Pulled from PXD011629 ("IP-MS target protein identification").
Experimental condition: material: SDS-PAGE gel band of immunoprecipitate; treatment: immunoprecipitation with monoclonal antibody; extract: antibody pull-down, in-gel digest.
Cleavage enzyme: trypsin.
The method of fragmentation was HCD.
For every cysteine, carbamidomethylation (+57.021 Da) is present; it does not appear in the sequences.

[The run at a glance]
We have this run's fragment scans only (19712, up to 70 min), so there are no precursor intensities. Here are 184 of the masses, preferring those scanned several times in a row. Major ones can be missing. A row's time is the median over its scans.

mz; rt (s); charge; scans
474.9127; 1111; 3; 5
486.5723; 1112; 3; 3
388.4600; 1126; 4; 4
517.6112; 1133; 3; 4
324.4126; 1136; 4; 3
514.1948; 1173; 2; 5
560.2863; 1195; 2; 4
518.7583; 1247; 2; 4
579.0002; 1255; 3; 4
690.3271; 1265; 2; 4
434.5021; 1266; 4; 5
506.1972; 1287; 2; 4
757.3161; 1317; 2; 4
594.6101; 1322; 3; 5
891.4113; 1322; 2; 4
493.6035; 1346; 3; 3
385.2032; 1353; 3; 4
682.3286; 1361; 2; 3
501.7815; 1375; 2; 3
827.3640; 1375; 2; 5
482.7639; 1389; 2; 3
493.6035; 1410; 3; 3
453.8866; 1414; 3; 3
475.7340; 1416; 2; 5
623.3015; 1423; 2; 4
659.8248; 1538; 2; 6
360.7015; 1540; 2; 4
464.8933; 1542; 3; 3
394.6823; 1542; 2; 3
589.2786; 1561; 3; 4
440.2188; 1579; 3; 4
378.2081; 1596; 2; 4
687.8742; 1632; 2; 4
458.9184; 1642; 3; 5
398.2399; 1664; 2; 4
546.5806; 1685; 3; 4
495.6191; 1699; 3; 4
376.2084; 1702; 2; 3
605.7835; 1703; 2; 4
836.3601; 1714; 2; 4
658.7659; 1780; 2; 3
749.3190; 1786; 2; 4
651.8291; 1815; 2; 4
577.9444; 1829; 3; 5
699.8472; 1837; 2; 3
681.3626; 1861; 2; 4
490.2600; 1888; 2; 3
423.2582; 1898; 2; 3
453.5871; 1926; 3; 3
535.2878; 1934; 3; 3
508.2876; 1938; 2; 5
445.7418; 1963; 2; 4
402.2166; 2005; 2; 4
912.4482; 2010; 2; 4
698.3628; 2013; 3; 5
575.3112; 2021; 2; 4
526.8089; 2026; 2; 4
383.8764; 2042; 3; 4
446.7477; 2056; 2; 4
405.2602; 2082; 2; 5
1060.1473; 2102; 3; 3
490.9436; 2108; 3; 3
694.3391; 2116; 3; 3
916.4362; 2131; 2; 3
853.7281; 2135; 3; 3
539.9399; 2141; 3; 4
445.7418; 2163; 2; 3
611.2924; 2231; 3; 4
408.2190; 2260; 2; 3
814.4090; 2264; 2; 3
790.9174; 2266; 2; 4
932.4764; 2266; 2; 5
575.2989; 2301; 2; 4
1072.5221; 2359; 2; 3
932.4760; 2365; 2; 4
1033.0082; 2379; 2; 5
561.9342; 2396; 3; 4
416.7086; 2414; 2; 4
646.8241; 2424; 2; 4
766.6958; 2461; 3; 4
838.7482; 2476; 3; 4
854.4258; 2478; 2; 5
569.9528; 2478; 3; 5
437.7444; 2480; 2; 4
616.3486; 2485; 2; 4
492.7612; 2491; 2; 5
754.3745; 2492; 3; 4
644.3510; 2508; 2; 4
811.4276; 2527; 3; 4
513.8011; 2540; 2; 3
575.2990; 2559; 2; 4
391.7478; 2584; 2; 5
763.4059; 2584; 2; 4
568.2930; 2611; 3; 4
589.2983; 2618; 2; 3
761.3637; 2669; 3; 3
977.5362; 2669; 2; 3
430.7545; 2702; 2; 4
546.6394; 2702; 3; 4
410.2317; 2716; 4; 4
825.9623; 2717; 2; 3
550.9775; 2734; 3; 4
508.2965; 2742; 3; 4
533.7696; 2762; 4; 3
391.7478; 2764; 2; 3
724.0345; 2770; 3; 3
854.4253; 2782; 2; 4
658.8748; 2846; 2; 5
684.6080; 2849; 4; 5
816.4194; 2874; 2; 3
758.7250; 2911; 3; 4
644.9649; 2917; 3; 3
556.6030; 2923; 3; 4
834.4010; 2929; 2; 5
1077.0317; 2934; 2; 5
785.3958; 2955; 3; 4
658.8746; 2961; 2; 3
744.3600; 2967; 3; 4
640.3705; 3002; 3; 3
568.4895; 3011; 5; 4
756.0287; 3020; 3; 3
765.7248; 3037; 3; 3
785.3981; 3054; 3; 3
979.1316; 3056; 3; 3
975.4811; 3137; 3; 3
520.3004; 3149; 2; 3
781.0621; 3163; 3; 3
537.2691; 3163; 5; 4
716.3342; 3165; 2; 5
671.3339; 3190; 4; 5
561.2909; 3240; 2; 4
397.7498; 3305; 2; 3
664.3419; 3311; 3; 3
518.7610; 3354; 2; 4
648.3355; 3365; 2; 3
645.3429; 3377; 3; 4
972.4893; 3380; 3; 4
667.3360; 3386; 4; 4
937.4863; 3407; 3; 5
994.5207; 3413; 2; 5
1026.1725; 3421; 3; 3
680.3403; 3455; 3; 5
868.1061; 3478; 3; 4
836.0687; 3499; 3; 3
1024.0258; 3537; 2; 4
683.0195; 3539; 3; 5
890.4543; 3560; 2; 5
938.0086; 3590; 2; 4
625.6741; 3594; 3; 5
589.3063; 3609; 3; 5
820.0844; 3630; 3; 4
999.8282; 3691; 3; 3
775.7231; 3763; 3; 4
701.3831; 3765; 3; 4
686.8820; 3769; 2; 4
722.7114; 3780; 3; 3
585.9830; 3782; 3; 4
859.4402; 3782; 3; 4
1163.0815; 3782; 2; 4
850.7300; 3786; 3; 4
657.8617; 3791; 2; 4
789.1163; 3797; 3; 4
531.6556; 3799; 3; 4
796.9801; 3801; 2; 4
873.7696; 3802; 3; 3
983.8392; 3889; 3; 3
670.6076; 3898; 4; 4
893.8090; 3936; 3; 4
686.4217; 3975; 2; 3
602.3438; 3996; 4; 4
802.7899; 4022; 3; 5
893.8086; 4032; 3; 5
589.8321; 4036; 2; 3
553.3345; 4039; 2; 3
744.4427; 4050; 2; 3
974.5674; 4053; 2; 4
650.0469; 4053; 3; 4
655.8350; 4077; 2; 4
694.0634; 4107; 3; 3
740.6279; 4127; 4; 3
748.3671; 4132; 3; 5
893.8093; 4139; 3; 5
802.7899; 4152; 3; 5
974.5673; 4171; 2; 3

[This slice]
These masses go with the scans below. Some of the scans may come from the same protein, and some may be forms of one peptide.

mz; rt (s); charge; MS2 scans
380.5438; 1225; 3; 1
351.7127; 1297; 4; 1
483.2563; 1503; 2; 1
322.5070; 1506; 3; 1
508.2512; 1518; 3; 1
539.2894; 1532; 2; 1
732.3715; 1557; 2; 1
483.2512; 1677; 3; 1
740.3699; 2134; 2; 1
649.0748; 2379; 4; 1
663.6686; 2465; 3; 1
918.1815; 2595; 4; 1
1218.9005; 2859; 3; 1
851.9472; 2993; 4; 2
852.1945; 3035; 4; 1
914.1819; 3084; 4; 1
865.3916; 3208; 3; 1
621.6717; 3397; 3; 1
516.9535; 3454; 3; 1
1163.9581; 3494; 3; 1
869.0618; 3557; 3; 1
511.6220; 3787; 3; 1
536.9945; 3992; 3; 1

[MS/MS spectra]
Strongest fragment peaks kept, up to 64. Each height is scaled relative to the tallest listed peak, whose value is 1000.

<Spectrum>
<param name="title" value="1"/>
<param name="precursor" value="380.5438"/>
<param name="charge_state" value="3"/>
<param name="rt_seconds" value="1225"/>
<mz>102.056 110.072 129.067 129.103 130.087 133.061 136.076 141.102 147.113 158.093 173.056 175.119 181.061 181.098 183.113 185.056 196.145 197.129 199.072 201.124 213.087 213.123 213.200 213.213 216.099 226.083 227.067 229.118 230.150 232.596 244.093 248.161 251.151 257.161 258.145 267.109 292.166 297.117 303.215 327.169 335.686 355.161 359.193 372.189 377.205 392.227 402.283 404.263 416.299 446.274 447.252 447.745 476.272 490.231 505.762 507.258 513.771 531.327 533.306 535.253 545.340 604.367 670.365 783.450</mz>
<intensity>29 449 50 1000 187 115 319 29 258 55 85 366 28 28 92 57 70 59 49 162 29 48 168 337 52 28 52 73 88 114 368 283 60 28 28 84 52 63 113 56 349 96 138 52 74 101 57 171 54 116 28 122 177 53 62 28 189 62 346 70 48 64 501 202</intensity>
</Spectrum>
Labelled peaks: 102.056 immonium E, 110.072 immonium H, 158.093 y1-NH3, 175.119 y1, 201.124 a2, 229.118 b2, 303.215 y2, 327.169 y5-NH3²⁺, 335.686 y5²⁺, 359.193 int. ETK, 392.227 y6²⁺, 404.263 y3, 447.252 y7-H2O²⁺, 447.745 y7-NH3²⁺, 513.771 y8²⁺, 533.306 y4, 670.365 y5, 783.450 y6
Putative peptide: LDQIHETKR [almost certain, 99%]
Source protein: Rab-like protein 3 (RABL3, Q5HYI8, Homo sapiens)

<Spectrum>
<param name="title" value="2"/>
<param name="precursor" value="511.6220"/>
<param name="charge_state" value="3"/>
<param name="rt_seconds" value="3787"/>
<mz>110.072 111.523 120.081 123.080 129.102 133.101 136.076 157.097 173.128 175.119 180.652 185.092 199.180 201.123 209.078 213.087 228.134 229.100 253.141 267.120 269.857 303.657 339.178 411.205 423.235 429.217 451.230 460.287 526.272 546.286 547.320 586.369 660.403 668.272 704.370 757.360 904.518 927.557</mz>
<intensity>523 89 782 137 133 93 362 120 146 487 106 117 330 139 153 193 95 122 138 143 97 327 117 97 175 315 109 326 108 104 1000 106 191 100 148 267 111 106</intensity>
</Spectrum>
Labelled peaks: 120.081 immonium F, 157.097 int. SP-CO, 173.128 a2, 175.119 y1, 185.092 int. SP, 201.123 b2, 229.100 int. PM, 411.205 b4-H2O, 429.217 b4, 460.287 y4, 526.272 int. PMLSP, 547.320 y5, 660.403 y6, 904.518 y8
Putative peptide: ISPMLSPFISSVVR [almost certain, 99%]
Source protein: BRISC and BRCA1-A complex member 2 (BABAM2, Q9NXR7, Homo sapiens)

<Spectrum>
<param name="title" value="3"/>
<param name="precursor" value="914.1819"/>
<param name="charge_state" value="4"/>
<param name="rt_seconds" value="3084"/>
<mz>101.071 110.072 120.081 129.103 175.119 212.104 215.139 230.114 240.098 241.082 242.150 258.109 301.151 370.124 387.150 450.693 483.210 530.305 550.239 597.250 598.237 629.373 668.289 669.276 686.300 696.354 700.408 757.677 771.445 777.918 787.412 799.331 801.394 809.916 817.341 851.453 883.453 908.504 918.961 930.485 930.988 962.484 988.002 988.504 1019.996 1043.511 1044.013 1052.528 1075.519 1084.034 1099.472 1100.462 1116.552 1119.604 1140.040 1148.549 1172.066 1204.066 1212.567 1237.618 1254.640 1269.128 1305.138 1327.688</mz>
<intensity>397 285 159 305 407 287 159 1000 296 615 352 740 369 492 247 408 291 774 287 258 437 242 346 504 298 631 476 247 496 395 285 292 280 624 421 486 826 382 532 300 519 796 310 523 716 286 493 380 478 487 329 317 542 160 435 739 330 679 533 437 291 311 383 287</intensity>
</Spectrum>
Labelled peaks: 101.071 a1, 110.072 immonium H, 120.081 immonium F, 175.119 y1, 230.114 a2, 240.098 b2-H2O, 241.082 b2-NH3, 242.150 int. LQ, 258.109 b2, 301.151 int. TQA, 370.124 b3-NH3, 387.150 b3, 483.210 b4-NH3, 530.305 y5, 597.250 b5-H2O, 598.237 b5-NH3, 629.373 y6, 668.289 b6-H2O, 669.276 b6-NH3, 686.300 b6, 696.354 y13²⁺, 700.408 y7, 771.445 y8, 777.918 y16-CH4SO²⁺, 799.331 b7-H2O, 801.394 y16-NH3²⁺, 809.916 y16²⁺, 817.341 b7, 851.453 y17-CH4SO²⁺, 883.453 y17²⁺, 908.504 y9, 918.961 y18²⁺, 930.485 y19-CH4SO²⁺, 930.988 y19-CH4SO²⁺ isotope, 962.484 y19²⁺, 988.002 y20-CH4SO²⁺, 988.504 y20-CH4SO²⁺ isotope, 1019.996 y20²⁺, 1075.519 y21-NH3²⁺, 1084.034 y21²⁺, 1099.472 b10-H2O, 1100.462 b10-NH3, 1116.552 y22-CH4SO²⁺, 1119.604 y11-CH4SO, 1140.040 y22-NH3²⁺, 1148.549 y22²⁺, 1204.066 y23-NH3²⁺, 1212.567 y23²⁺, 1237.618 y12-NH3, 1254.640 y12, 1269.128 y24²⁺
Putative peptide: QEELDAMTQALQEQDSAFGAVHAQM[Oxidation]HAAVGQLGR [almost certain, 99%]
Source protein: Protein PML (PML, P29590, Homo sapiens)

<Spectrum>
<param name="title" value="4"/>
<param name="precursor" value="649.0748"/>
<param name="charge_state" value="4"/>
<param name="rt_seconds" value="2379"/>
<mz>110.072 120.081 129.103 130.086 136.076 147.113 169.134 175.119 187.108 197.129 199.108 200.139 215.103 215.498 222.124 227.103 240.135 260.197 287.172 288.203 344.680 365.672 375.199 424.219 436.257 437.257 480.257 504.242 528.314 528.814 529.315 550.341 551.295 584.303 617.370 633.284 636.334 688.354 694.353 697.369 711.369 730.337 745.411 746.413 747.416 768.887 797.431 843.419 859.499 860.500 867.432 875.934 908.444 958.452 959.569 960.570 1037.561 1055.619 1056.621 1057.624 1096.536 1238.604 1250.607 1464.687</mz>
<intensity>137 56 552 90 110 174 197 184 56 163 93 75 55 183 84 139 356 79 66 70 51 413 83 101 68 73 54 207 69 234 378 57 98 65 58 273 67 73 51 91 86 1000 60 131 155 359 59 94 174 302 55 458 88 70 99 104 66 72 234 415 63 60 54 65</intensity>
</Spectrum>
Labelled peaks: 175.119 y1, 200.139 b2, 287.172 b3, 365.672 y6²⁺, 375.199 y3, 504.242 y4, 584.303 b6, 633.284 y5, 694.353 int. PRDPID, 711.369 b14²⁺, 730.337 y6, 768.887 b15²⁺, 843.419 b9, 875.934 b17²⁺, 958.452 y8, 1096.536 y20-H2O²⁺
Putative peptide: KASPEAASTPRDPIDVDLPEEAER [almost certain, 99%]
Source protein: Protein PML (PML, P29590, Homo sapiens)

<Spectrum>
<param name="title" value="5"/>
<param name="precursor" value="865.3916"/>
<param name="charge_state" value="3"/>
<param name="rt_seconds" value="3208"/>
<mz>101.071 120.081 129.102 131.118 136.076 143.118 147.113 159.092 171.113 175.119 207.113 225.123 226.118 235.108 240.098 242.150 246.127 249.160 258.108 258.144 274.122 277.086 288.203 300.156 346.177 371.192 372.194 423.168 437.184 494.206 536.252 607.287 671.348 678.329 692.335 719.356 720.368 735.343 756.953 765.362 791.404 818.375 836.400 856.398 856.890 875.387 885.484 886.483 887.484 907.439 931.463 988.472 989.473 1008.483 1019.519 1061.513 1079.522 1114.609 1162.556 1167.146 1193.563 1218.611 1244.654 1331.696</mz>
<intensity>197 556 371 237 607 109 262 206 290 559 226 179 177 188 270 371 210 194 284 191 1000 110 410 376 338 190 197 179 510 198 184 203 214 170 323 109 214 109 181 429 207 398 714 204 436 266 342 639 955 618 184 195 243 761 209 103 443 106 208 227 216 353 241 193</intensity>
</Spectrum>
Labelled peaks: 101.071 immonium Q, 120.081 immonium F, 129.102 y1-H2O, 136.076 immonium Y, 147.113 y1, 246.127 a2, 258.144 y2-H2O, 274.122 b2, 300.156 int. ALD, 423.168 int. CYV, 437.184 b3, 494.206 int. CYVA, 536.252 b4, 607.287 b5, 678.329 y6, 720.368 b6, 765.362 y7, 836.400 y8, 907.439 y9, 1008.483 y10, 1061.513 y11-H2O, 1079.522 y11, 1162.556 y12-CH4SO
Putative peptide: LCYVALDFEQEM[Oxidation]ATAASSSS[Formyl]LEK [less likely, 30%] or LCYVALDFEQEM[Oxidation]ATAASS[Formyl]SSLEK [less likely, 30%] or LCYVALDFEQEM[Oxidation]ATAASSS[Formyl]SLEK [less likely, 30%]
These differ only in where the modification sits.
Source protein: Actin, cytoplasmic 2 (ACTG1, P63261, Homo sapiens) (or a close relative)

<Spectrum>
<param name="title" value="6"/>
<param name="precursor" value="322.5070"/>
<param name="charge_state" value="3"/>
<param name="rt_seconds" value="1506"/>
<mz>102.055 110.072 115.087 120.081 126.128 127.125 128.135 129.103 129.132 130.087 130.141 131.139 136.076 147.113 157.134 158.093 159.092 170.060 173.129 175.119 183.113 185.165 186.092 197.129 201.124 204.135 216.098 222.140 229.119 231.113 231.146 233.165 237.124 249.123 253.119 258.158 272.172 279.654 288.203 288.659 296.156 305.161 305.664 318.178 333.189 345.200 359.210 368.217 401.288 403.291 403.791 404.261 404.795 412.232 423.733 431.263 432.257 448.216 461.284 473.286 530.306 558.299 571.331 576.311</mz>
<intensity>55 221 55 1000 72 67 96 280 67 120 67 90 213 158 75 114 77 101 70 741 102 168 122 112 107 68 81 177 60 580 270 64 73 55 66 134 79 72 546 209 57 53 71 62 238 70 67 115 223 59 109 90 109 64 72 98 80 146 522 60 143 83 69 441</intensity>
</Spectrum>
Labelled peaks: 102.055 a1, 120.081 immonium F, 129.103 y1-H2O, 130.087 y1-NH3, 147.113 y1, 222.140 y4-H2O²⁺, 231.146 y4²⁺, 249.123 a2, 279.654 y5-H2O²⁺, 288.659 y5²⁺, 345.200 y6²⁺, 404.261 y3, 461.284 y4, 558.299 y5-H2O, 576.311 y5
Putative peptide: EFLDGTRK [almost certain, 99%]
Source protein: Protein PML (PML, P29590, Homo sapiens)

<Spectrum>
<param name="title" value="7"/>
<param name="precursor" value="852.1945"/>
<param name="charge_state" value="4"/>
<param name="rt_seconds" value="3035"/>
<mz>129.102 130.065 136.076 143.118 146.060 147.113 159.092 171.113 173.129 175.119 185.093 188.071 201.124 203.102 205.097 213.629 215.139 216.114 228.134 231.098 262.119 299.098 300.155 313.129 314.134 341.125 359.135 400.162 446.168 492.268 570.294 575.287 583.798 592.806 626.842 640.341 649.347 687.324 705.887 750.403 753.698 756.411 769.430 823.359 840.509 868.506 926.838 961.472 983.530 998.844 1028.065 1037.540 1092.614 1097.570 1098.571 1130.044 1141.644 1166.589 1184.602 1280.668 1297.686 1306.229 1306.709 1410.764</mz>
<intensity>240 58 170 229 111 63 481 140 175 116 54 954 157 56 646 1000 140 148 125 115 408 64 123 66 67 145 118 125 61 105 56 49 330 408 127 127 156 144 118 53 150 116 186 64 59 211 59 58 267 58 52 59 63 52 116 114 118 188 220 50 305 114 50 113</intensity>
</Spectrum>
Labelled peaks: 129.102 y1-H2O, 136.076 immonium Y, 147.113 y1, 215.139 b2, 769.430 b7, 1097.570 b10, 1098.571 b10 isotope, 1166.589 b11-H2O, 1184.602 b11, 1280.668 b12-NH3, 1297.686 b12
Putative peptide: ITVLIDNNDVSIFGDTILVNGESVQIPYNNK selected as M+1 [about even, 40%] or ITVLIDNNDVSIFGDTILVN[Deamidated]GESVQIPYNNK [less likely, 10%]
The extra dalton could be deamidation or an isotope peak.
Source protein: Mucin-19 (MUC19, Q7Z5P9, Homo sapiens), if the peptide is right

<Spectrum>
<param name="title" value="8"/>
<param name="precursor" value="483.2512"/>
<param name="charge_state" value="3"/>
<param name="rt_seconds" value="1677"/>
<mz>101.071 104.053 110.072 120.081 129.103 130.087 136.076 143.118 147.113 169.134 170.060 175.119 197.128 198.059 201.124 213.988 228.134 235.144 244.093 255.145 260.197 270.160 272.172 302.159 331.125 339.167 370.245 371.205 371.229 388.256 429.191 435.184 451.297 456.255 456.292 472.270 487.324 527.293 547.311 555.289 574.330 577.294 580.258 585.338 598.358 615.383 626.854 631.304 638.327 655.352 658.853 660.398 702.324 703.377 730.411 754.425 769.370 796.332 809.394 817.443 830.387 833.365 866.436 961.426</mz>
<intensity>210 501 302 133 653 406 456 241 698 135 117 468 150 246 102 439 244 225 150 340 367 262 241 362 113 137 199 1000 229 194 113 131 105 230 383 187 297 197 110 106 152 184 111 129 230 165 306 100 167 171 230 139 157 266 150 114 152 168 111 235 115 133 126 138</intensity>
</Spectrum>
Labelled peaks: 101.071 immonium Q, 104.053 immonium M, 129.103 y1-H2O, 130.087 y1-NH3, 147.113 y1, 260.197 y2, 331.125 int. SDQ, 370.245 y3-H2O, 371.229 y3-NH3, 388.256 y3, 435.184 b3, 487.324 y4, 585.338 y10²⁺, 598.358 y5-NH3, 615.383 y5, 626.854 y11-CH4SO²⁺, 631.304 b5, 658.853 y11²⁺, 730.411 y6, 769.370 b7-CH4SO, 817.443 y7, 833.365 b7, 961.426 b8
Putative peptide: MM[Oxidation]RPVSDQVQIK [highly likely, 85%] or M[Oxidation]MRPVSDQVQIK [less likely, 10%]
These differ only in where the modification sits.
Source protein: PAT complex subunit CCDC47 (CCDC47, Q96A33, Homo sapiens)

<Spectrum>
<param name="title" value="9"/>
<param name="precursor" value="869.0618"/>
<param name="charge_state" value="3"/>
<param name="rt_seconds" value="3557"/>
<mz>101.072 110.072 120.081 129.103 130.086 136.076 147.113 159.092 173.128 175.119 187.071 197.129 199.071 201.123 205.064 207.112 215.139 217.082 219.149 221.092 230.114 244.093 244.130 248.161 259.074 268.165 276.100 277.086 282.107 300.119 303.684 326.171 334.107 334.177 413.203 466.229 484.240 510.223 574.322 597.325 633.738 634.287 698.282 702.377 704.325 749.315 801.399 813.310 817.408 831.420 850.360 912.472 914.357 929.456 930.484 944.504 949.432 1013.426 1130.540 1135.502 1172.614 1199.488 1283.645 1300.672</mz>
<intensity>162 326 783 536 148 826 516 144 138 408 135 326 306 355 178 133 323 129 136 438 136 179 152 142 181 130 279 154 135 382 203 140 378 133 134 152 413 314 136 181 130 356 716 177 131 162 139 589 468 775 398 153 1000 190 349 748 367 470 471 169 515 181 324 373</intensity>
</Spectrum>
Labelled peaks: 129.103 y1-H2O, 130.086 y1-NH3, 136.076 immonium Y, 147.113 y1, 221.092 b2, 248.161 y2, 268.165 int. GLP, 282.107 int. PDS-H2O, 300.119 int. PDS, 326.171 int. LPD, 334.107 int. EM[Oxidation]G, 334.177 b3, 413.203 int. LPDS, 484.240 int. PDSLA, 510.223 y4, 597.325 int. PDSLAI, 634.287 y6-CH4SO, 698.282 y6, 749.315 y7-CH4SO, 813.310 y7, 817.408 b8, 850.360 y8-CH4SO, 912.472 b9-H2O, 914.357 y8, 930.484 b9, 949.432 y9-CH4SO, 1013.426 y9, 1199.488 y11
Putative peptide: YGLPDSLAILSEM[Oxidation]GEVTDGMM[Oxidation]DTK [highly likely, 95%]
Source protein: PAT complex subunit CCDC47 (CCDC47, Q96A33, Homo sapiens)

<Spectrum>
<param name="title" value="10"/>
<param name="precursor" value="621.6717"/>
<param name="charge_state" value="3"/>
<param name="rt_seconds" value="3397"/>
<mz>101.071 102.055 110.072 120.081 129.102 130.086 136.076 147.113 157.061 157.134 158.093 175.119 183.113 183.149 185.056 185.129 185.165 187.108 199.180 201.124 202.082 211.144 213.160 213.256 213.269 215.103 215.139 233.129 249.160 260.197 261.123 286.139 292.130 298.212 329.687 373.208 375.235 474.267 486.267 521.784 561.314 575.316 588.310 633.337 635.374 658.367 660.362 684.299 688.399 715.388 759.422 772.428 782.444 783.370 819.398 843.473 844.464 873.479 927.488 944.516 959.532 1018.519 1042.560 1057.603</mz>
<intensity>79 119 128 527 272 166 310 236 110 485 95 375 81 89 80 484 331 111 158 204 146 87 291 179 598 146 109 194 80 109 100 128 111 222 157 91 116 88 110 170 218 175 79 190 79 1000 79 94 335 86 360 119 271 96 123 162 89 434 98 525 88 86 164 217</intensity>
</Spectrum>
Labelled peaks: 101.071 immonium Q, 136.076 immonium Y, 158.093 y1-NH3, 175.119 y1, 185.165 a2, 213.160 b2, 329.687 y5²⁺, 373.208 int. ASLT, 375.235 y3, 561.314 y4, 658.367 y5, 759.422 y6, 959.532 y8
Putative peptide: IVLYQTDASLTPWTVR [highly likely, 90%]
Source protein: Patatin-like phospholipase domain-containing protein 6 (PNPLA6, Q8IY17, Homo sapiens)

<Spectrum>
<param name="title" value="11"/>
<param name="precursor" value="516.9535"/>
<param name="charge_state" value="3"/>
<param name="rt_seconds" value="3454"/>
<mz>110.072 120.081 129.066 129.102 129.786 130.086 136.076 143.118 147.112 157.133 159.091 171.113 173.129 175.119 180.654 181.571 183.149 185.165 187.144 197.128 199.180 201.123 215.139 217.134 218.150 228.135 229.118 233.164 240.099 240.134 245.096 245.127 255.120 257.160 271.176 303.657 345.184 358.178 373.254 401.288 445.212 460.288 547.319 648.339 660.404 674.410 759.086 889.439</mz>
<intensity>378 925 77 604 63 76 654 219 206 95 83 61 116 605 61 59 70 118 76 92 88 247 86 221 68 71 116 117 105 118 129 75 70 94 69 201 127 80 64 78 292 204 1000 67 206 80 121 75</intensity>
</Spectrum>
Against scan 2, this peptide measures about 15.99 Da heavier. Recurring here: that scan's b2, y1, y4, y5 and y6. Shifted by that mass: scan 2's b4 to 445.212.
Labelled peaks: 120.081 immonium F, 173.129 a2, 175.119 y1, 201.123 b2, 217.134 int. PF-CO, 245.096 int. PM[Oxidation], 245.127 int. PF, 257.160 y2-NH3, 358.178 int. PM[Oxidation]L, 373.254 y3, 445.212 b4, 460.288 y4, 547.319 y5, 660.404 y6
Putative peptide: ISPM[Oxidation]LSPFISSVVR [almost certain, 99%]
Source protein: BRISC and BRCA1-A complex member 2 (BABAM2, Q9NXR7, Homo sapiens)

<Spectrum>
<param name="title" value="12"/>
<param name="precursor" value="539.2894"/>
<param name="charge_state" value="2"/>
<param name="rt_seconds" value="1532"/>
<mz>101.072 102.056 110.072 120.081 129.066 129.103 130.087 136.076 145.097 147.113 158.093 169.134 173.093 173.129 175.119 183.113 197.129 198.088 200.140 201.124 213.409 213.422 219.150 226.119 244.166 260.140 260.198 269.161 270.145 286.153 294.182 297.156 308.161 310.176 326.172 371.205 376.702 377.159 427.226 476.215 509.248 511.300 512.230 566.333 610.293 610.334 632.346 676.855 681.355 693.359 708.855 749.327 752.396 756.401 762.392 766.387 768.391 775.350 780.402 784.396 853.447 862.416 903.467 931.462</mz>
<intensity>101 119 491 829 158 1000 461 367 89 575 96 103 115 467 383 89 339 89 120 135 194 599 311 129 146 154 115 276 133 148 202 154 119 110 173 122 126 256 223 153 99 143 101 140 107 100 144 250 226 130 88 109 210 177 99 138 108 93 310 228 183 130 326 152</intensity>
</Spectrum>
Labelled peaks: 102.056 a1, 120.081 immonium F, 129.103 y1-H2O, 130.087 y1-NH3, 147.113 y1, 226.119 int. PGA, 286.153 b2, 294.182 y2, 297.156 b6-NH3²⁺, 610.334 b6, 693.359 y7, 756.401 a8, 766.387 b8-H2O, 784.396 b8, 903.467 a9, 931.462 b9
Putative peptide: ERVPGASSFK [almost certain, 99%]
Source protein: Protein PML (PML, P29590, Homo sapiens)

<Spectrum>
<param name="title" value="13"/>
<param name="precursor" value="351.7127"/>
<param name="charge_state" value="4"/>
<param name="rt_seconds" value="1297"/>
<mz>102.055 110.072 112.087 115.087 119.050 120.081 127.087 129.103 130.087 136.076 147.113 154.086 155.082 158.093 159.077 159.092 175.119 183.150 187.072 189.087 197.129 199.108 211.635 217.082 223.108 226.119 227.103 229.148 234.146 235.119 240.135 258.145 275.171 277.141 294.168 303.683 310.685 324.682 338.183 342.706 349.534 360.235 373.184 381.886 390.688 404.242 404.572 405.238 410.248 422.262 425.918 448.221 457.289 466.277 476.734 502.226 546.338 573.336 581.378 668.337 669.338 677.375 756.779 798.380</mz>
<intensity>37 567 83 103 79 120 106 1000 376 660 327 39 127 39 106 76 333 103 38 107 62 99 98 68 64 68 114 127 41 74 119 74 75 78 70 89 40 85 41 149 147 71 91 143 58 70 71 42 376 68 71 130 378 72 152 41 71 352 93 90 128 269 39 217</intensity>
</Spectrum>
Labelled peaks: 102.055 immonium E, 110.072 immonium H, 112.087 immonium R-NH3, 129.103 y1-H2O, 130.087 y1-NH3, 147.113 y1, 211.635 b3²⁺, 277.141 b2-NH3, 294.168 b2, 324.682 b5²⁺, 349.534 b8³⁺, 381.886 b9³⁺, 405.238 b3-NH3, 422.262 b3, 546.338 y9-H2O²⁺
Putative peptide: HRKPELERPIK selected as M+1 [almost certain, 98%]
Source protein: Large neutral amino acids transporter small subunit 1 (SLC7A5, Q01650, Homo sapiens)

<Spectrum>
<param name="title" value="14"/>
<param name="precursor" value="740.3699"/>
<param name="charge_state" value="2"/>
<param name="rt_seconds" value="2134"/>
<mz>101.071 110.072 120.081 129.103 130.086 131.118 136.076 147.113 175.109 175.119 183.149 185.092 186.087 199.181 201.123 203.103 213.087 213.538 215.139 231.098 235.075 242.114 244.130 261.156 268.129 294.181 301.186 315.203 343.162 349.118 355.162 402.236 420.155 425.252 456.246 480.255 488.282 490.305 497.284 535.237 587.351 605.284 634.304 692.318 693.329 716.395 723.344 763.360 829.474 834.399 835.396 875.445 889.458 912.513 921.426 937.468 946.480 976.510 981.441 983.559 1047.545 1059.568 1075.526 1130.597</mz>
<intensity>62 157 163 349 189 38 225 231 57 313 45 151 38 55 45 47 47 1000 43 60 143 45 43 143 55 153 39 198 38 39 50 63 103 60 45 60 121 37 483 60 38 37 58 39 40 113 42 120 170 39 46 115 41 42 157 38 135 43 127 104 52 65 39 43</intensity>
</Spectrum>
Labelled peaks: 129.103 y1-H2O, 130.086 y1-NH3, 147.113 y1, 175.109 a2, 185.092 b2-H2O, 203.103 b2, 244.130 y2-NH3, 261.156 y2, 343.162 int. EVN, 456.246 int. IEVN, 480.255 y8-NH3²⁺, 488.282 y4, 587.351 y5, 716.395 y6, 829.474 y7, 912.513 y8-CH4SO, 976.510 y8, 983.559 y9-CH4SO, 1047.545 y9
Putative peptide: TTTEAM[Oxidation]IEVNINK [almost certain, 99%]
Source protein: 3-hydroxy-3-methylglutaryl-coenzyme A reductase (HMGCR, P04035, Homo sapiens)

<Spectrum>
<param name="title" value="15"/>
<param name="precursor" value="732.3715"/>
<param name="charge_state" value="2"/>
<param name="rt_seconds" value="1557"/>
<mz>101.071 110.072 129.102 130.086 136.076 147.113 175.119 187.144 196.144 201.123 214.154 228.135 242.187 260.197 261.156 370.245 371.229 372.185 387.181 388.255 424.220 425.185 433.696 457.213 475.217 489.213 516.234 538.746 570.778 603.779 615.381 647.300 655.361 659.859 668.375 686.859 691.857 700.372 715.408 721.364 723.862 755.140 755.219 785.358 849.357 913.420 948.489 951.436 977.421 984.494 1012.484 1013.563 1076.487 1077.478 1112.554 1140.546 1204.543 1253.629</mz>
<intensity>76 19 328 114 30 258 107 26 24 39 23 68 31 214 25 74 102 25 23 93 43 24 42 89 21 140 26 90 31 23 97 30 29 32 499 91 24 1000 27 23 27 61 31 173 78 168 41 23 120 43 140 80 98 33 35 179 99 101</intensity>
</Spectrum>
Against scan 8, this peptide measures about 16.00 Da heavier. Shared peaks include that scan's y1, y2, y3 and y5. Moved by the same mass: scan 8's b5 to 647.300, b7 to 849.357, b8 to 977.421.
Labelled peaks: 101.071 immonium Q, 129.102 y1-H2O, 130.086 y1-NH3, 147.113 y1, 242.187 y2-H2O, 260.197 y2, 370.245 y3-H2O, 371.229 y3-NH3, 387.181 b3-CH4SO, 388.255 y3, 425.185 b7²⁺, 489.213 b8²⁺, 538.746 b9²⁺, 615.381 y5, 647.300 b5, 700.372 precursor-CH4SO²⁺, 723.862 precursor-NH3²⁺, 785.358 b7-CH4SO, 849.357 b7, 913.420 b8-CH4SO, 977.421 b8, 1012.484 b9-CH4SO, 1013.563 y9, 1076.487 b9, 1140.546 b10-CH4SO, 1204.543 b10, 1253.629 b11-CH4SO
Putative peptide: M[Oxidation]M[Oxidation]RPVSDQVQIK [almost certain, 99%]
Source protein: PAT complex subunit CCDC47 (CCDC47, Q96A33, Homo sapiens)

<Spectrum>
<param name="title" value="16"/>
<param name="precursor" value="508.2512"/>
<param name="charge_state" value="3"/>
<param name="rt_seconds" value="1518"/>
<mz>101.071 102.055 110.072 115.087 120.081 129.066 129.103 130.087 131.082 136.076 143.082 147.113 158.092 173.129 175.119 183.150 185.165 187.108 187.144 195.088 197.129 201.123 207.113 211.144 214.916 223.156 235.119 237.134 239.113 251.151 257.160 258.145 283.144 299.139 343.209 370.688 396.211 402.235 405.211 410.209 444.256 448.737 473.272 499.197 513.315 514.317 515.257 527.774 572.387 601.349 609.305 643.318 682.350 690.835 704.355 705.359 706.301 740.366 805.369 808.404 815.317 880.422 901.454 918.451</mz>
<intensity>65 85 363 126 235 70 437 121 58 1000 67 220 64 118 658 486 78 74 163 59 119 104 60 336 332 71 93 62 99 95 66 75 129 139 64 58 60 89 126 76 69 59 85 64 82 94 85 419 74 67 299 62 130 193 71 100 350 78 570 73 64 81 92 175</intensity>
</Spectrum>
Labelled peaks: 115.087 a2, 136.076 immonium Y, 143.082 b2, 158.092 y1-NH3, 175.119 y1, 448.737 y9²⁺, 515.257 y5, 527.774 y11²⁺, 609.305 y12²⁺, 690.835 y13²⁺, 808.404 y8-NH3
Putative peptide: AAYYSAAGPRPGADR [highly likely, 90%]
Source protein: Probable phospholipid-transporting ATPase IIB (ATP9B, O43861, Homo sapiens)

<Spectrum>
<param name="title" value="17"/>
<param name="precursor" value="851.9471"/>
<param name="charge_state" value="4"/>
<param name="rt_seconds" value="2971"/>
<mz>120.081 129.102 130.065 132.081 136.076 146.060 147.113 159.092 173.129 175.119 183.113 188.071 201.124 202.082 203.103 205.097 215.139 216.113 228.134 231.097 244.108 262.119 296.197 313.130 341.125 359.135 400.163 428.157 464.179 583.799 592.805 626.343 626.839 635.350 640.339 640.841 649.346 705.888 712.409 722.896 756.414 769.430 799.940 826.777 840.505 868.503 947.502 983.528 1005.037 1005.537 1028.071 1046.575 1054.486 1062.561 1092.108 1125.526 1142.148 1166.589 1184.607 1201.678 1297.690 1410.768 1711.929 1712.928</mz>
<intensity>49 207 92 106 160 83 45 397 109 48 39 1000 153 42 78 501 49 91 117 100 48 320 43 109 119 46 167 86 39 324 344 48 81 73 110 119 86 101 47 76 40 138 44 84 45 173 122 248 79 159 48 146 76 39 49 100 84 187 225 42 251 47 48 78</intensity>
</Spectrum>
Labelled peaks: 120.081 immonium F, 129.102 y1-H2O, 136.076 immonium Y, 147.113 y1, 215.139 b2, 296.197 b3-H2O, 769.430 b7, 1062.561 y9, 1166.589 b11-H2O, 1184.607 b11, 1297.690 b12
Putative peptide: ITVLIDNNDVSIFGDTILVNGESVQIPYNNK [about even, 60%]
Source protein: Mucin-19 (MUC19, Q7Z5P9, Homo sapiens), if the peptide is right

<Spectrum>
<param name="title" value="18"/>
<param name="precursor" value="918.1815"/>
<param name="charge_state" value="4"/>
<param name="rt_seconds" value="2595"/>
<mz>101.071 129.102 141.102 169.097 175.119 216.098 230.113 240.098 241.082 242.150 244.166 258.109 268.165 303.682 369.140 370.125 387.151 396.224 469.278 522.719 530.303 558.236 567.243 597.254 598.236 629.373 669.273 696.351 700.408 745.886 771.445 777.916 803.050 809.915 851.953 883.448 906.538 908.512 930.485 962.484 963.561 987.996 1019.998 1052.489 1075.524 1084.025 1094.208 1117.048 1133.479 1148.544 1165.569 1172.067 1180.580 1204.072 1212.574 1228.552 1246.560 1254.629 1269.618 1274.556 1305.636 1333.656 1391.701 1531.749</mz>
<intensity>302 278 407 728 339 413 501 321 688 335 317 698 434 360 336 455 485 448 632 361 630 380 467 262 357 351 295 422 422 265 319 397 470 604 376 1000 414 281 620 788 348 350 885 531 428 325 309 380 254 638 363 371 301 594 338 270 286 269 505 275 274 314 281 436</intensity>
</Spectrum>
Relative to scan 3, the neutral mass is about 16.00 Da heavier. The peaks in common include that scan's y13²⁺, y16²⁺, y17²⁺, y19²⁺, y20²⁺, y21²⁺, y22²⁺ and y23²⁺.
Labelled peaks: 101.071 a1, 175.119 y1, 230.113 a2, 240.098 b2-H2O, 241.082 b2-NH3, 242.150 int. LQ, 258.109 b2, 369.140 b3-H2O, 370.125 b3-NH3, 387.151 b3, 530.303 y5, 597.254 b5-H2O, 598.236 b5-NH3, 629.373 y6, 669.273 b6-NH3, 696.351 y13²⁺, 700.408 y7, 745.886 y14²⁺, 771.445 y8, 777.916 y16-CH4SO²⁺, 809.915 y16²⁺, 883.448 y17²⁺, 908.512 y9, 930.485 y19-CH4SO²⁺, 962.484 y19²⁺, 987.996 y20-CH4SO²⁺, 1019.998 y20²⁺, 1084.025 y21²⁺, 1133.479 b10, 1148.544 y22²⁺, 1180.580 y23-CH4SO²⁺, 1204.072 y23-NH3²⁺, 1212.574 y23²⁺, 1228.552 b11-H2O, 1246.560 b11, 1254.629 y12, 1391.701 y13
Putative peptide: QEELDAM[Oxidation]TQALQEQDSAFGAVHAQM[Oxidation]HAAVGQLGR [almost certain, 99%]
Source protein: Protein PML (PML, P29590, Homo sapiens)

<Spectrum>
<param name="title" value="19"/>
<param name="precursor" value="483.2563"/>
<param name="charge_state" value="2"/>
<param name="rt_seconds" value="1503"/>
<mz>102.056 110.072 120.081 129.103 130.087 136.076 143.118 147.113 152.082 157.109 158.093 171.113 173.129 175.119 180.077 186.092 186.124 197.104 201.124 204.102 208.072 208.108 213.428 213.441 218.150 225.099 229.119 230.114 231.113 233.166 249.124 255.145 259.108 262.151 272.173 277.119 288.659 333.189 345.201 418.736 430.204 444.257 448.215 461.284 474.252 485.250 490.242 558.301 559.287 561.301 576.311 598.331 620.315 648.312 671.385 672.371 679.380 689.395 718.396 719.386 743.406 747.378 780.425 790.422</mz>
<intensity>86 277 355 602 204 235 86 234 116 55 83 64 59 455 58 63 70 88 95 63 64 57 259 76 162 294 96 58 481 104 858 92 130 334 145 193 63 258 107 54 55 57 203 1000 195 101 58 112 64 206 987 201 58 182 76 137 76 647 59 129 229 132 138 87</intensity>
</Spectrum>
Same neutral mass as scan 6, in a different charge state and at about the same time. Shared peaks include that scan's y1, y4, y5, y5²⁺ and y6²⁺.
Labelled peaks: 102.056 a1, 120.081 immonium F, 129.103 y1-H2O, 130.087 y1-NH3, 147.113 y1, 201.124 int. LD-CO, 229.119 int. LD, 249.124 a2, 259.108 b2-H2O, 277.119 b2, 288.659 y5²⁺, 345.201 y6²⁺, 418.736 y7²⁺, 430.204 int. DGTR, 444.257 y4-NH3, 461.284 y4, 474.252 precursor-H2O²⁺, 558.301 y5-H2O, 559.287 y5-NH3, 576.311 y5, 671.385 y6-H2O, 672.371 y6-NH3, 689.395 y6
Putative peptide: EFLDGTRK [almost certain, 99%]
Source protein: Protein PML (PML, P29590, Homo sapiens)

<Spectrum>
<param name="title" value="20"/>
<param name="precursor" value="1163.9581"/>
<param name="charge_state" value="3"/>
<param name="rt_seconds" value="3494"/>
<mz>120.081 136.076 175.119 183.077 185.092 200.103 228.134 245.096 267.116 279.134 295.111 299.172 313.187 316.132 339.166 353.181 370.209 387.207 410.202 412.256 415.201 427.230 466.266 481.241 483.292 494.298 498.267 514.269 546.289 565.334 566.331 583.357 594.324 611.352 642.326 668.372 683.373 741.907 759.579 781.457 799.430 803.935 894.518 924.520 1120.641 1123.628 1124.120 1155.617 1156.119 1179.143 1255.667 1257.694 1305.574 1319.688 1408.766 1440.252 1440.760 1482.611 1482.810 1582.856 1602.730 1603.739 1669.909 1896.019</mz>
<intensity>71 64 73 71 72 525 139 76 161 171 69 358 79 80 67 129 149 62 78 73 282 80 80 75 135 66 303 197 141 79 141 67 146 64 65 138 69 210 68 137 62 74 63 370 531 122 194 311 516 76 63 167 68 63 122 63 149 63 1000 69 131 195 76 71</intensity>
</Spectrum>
Labelled peaks: 120.081 immonium F, 136.076 immonium Y, 183.077 b2-NH3, 200.103 b2, 228.134 int. QV, 245.096 int. PM[Oxidation], 299.172 b3, 313.187 int. QAL, 316.132 int. PM[Oxidation]A, 370.209 int. QALG, 410.202 b4-NH3, 412.256 int. VQAL, 415.201 int. PM[Oxidation]AV, 427.230 b4, 481.241 b5-NH3, 494.298 y4, 498.267 b5, 514.269 int. PM[Oxidation]AVV, 565.334 y5, 583.357 a6, 594.324 b6-NH3, 611.352 b6, 642.326 int. PM[Oxidation]AVVQ, 668.372 b7, 741.907 y14²⁺, 781.457 b8, 924.520 y8, 1120.641 y10, 1155.617 y22²⁺, 1156.119 y22²⁺ isotope, 1257.694 y11, 1319.688 y25²⁺, 1440.252 y28²⁺, 1440.760 y28²⁺ isotope, 1482.810 y14
Putative peptide: AQVQALGLAEAQPM[Oxidation]AVVQSVPGAHPVPVYAFSIK [highly likely, 90%]
Source protein: Protein PML (PML, P29590, Homo sapiens)

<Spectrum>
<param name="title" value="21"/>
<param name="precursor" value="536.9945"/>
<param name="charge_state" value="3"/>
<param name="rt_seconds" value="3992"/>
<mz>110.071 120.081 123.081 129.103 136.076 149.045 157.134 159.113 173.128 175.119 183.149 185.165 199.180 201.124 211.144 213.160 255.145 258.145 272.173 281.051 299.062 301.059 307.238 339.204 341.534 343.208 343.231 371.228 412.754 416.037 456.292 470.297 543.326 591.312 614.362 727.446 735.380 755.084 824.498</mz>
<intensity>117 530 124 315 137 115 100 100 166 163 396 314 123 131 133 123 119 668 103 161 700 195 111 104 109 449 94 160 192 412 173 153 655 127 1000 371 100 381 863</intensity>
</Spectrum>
Labelled peaks: 173.128 int. SL-CO, 175.119 y1, 183.149 int. PL-CO, 185.165 int. LV-CO, 201.124 int. SL, 211.144 int. PL, 213.160 int. LV, 255.145 y2-NH3, 258.145 b3, 272.173 y2, 343.208 y3, 371.228 b4, 412.754 y8²⁺, 456.292 y4, 470.297 b5, 543.326 y5, 614.362 y6, 727.446 y7, 824.498 y8
Putative peptide: SGLLVLTTPLASLAPR [almost certain, 99%]
Source protein: Bifunctional coenzyme A synthase (COASY, Q13057, Homo sapiens)

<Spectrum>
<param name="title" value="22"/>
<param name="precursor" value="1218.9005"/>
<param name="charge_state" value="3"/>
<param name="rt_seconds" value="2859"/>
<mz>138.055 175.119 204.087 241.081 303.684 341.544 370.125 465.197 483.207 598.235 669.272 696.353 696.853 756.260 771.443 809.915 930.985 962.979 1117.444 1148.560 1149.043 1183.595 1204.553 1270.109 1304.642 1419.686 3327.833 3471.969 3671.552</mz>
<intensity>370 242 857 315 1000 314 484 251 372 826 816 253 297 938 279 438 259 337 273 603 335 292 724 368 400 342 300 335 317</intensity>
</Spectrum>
Labelled peaks: 175.119 y1, 241.081 b2-H2O, 370.125 b3-H2O, 483.207 b4-H2O, 598.235 b5-H2O, 669.272 b6-H2O, 696.353 y13²⁺, 696.853 y13²⁺ isotope, 771.443 y8, 809.915 y16²⁺, 1148.560 y22²⁺, 1183.595 y11, 1304.642 y25²⁺
Putative peptide: Q[Deamidated]EELDAMTQALQEQDSAFGAVHAQM[Oxidation]HAAVGQLGR [about even, 50%] or QEELDAMTQ[Deamidated]ALQEQDSAFGAVHAQM[Oxidation]HAAVGQLGR [less likely, 10%]
Source protein: Protein PML (PML, P29590, Homo sapiens), if the peptide is right

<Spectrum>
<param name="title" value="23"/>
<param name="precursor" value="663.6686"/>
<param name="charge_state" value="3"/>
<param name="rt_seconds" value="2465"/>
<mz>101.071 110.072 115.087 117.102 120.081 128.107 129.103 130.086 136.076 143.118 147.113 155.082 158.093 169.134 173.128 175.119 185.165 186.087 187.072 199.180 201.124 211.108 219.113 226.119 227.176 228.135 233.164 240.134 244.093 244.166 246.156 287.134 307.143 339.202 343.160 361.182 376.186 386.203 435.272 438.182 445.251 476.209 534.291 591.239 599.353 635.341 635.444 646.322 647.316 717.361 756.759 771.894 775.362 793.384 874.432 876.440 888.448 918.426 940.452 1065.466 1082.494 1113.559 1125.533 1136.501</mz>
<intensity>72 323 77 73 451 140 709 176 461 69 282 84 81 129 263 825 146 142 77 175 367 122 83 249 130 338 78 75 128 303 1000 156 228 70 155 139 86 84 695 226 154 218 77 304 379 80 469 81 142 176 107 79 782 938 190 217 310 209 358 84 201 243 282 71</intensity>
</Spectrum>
Labelled peaks: 101.071 immonium Q, 136.076 immonium Y, 158.093 y1-NH3, 175.119 y1, 211.108 b2-NH3, 228.135 b2, 246.156 y2, 339.202 int. PQL, 343.160 b3, 361.182 y3, 476.209 y4, 534.291 int. IKYE, 591.239 y5, 775.362 y7, 876.440 b7, 888.448 y8, 1113.559 y10
Putative peptide: VQDIKYEPQLLADDDAR [almost certain, 99%]
Source protein: Protein C1orf43 (C1orf43, Q9BWL3, Homo sapiens)

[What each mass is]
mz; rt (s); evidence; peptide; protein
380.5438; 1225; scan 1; LDQIHETKR; RABL3
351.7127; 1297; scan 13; HRKPELERPIK selected as M+1; SLC7A5
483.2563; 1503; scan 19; EFLDGTRK; PML
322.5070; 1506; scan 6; EFLDGTRK; PML
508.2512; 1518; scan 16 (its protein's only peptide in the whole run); AAYYSAAGPRPGADR; ATP9B (rests on one peptide)
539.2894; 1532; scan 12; ERVPGASSFK; PML
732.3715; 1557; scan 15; M[Oxidation]M[Oxidation]RPVSDQVQIK; CCDC47
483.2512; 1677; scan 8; MM[Oxidation]RPVSDQVQIK (site uncertain); CCDC47
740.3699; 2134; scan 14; TTTEAM[Oxidation]IEVNINK; HMGCR
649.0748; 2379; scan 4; KASPEAASTPRDPIDVDLPEEAER; PML
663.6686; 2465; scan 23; VQDIKYEPQLLADDDAR; C1orf43
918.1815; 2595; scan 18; QEELDAM[Oxidation]TQALQEQDSAFGAVHAQM[Oxidation]HAAVGQLGR; PML
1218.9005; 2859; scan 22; Q[Deamidated]EELDAMTQALQEQDSAFGAVHAQM[Oxidation]HAAVGQLGR (only a guess); PML, if the peptide is right
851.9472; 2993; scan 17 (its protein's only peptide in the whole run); ITVLIDNNDVSIFGDTILVNGESVQIPYNNK (uncertain); MUC19, if the peptide is right (rests on one peptide)
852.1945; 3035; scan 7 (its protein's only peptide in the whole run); ITVLIDNNDVSIFGDTILVNGESVQIPYNNK selected as M+1 (only a guess); MUC19, if the peptide is right (rests on one peptide)
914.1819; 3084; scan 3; QEELDAMTQALQEQDSAFGAVHAQM[Oxidation]HAAVGQLGR; PML
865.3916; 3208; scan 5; LCYVALDFEQEM[Oxidation]ATAASSSS[Formyl]LEK (site uncertain); ACTG1 (or a close relative)
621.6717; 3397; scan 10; IVLYQTDASLTPWTVR; PNPLA6
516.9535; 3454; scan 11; ISPM[Oxidation]LSPFISSVVR; BABAM2
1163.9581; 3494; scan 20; AQVQALGLAEAQPM[Oxidation]AVVQSVPGAHPVPVYAFSIK; PML
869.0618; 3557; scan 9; YGLPDSLAILSEM[Oxidation]GEVTDGMM[Oxidation]DTK; CCDC47
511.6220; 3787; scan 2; ISPMLSPFISSVVR; BABAM2
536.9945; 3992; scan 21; SGLLVLTTPLASLAPR; COASY

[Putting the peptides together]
- Scans 3, 4, 6, 12, 18, 19 and 20: 5 peptides of Protein PML (PML, P29590, Homo sapiens). These scans cover residues 176-183, 237-270, 401-424, 427-460 and 716-725 of its 882 residues. Scan 22 may belong here too.
- Scans 8, 9 and 15: 2 peptides of PAT complex subunit CCDC47 (CCDC47, Q96A33, Homo sapiens). These scans cover residues 237-248 and 293-316 of its 483 residues.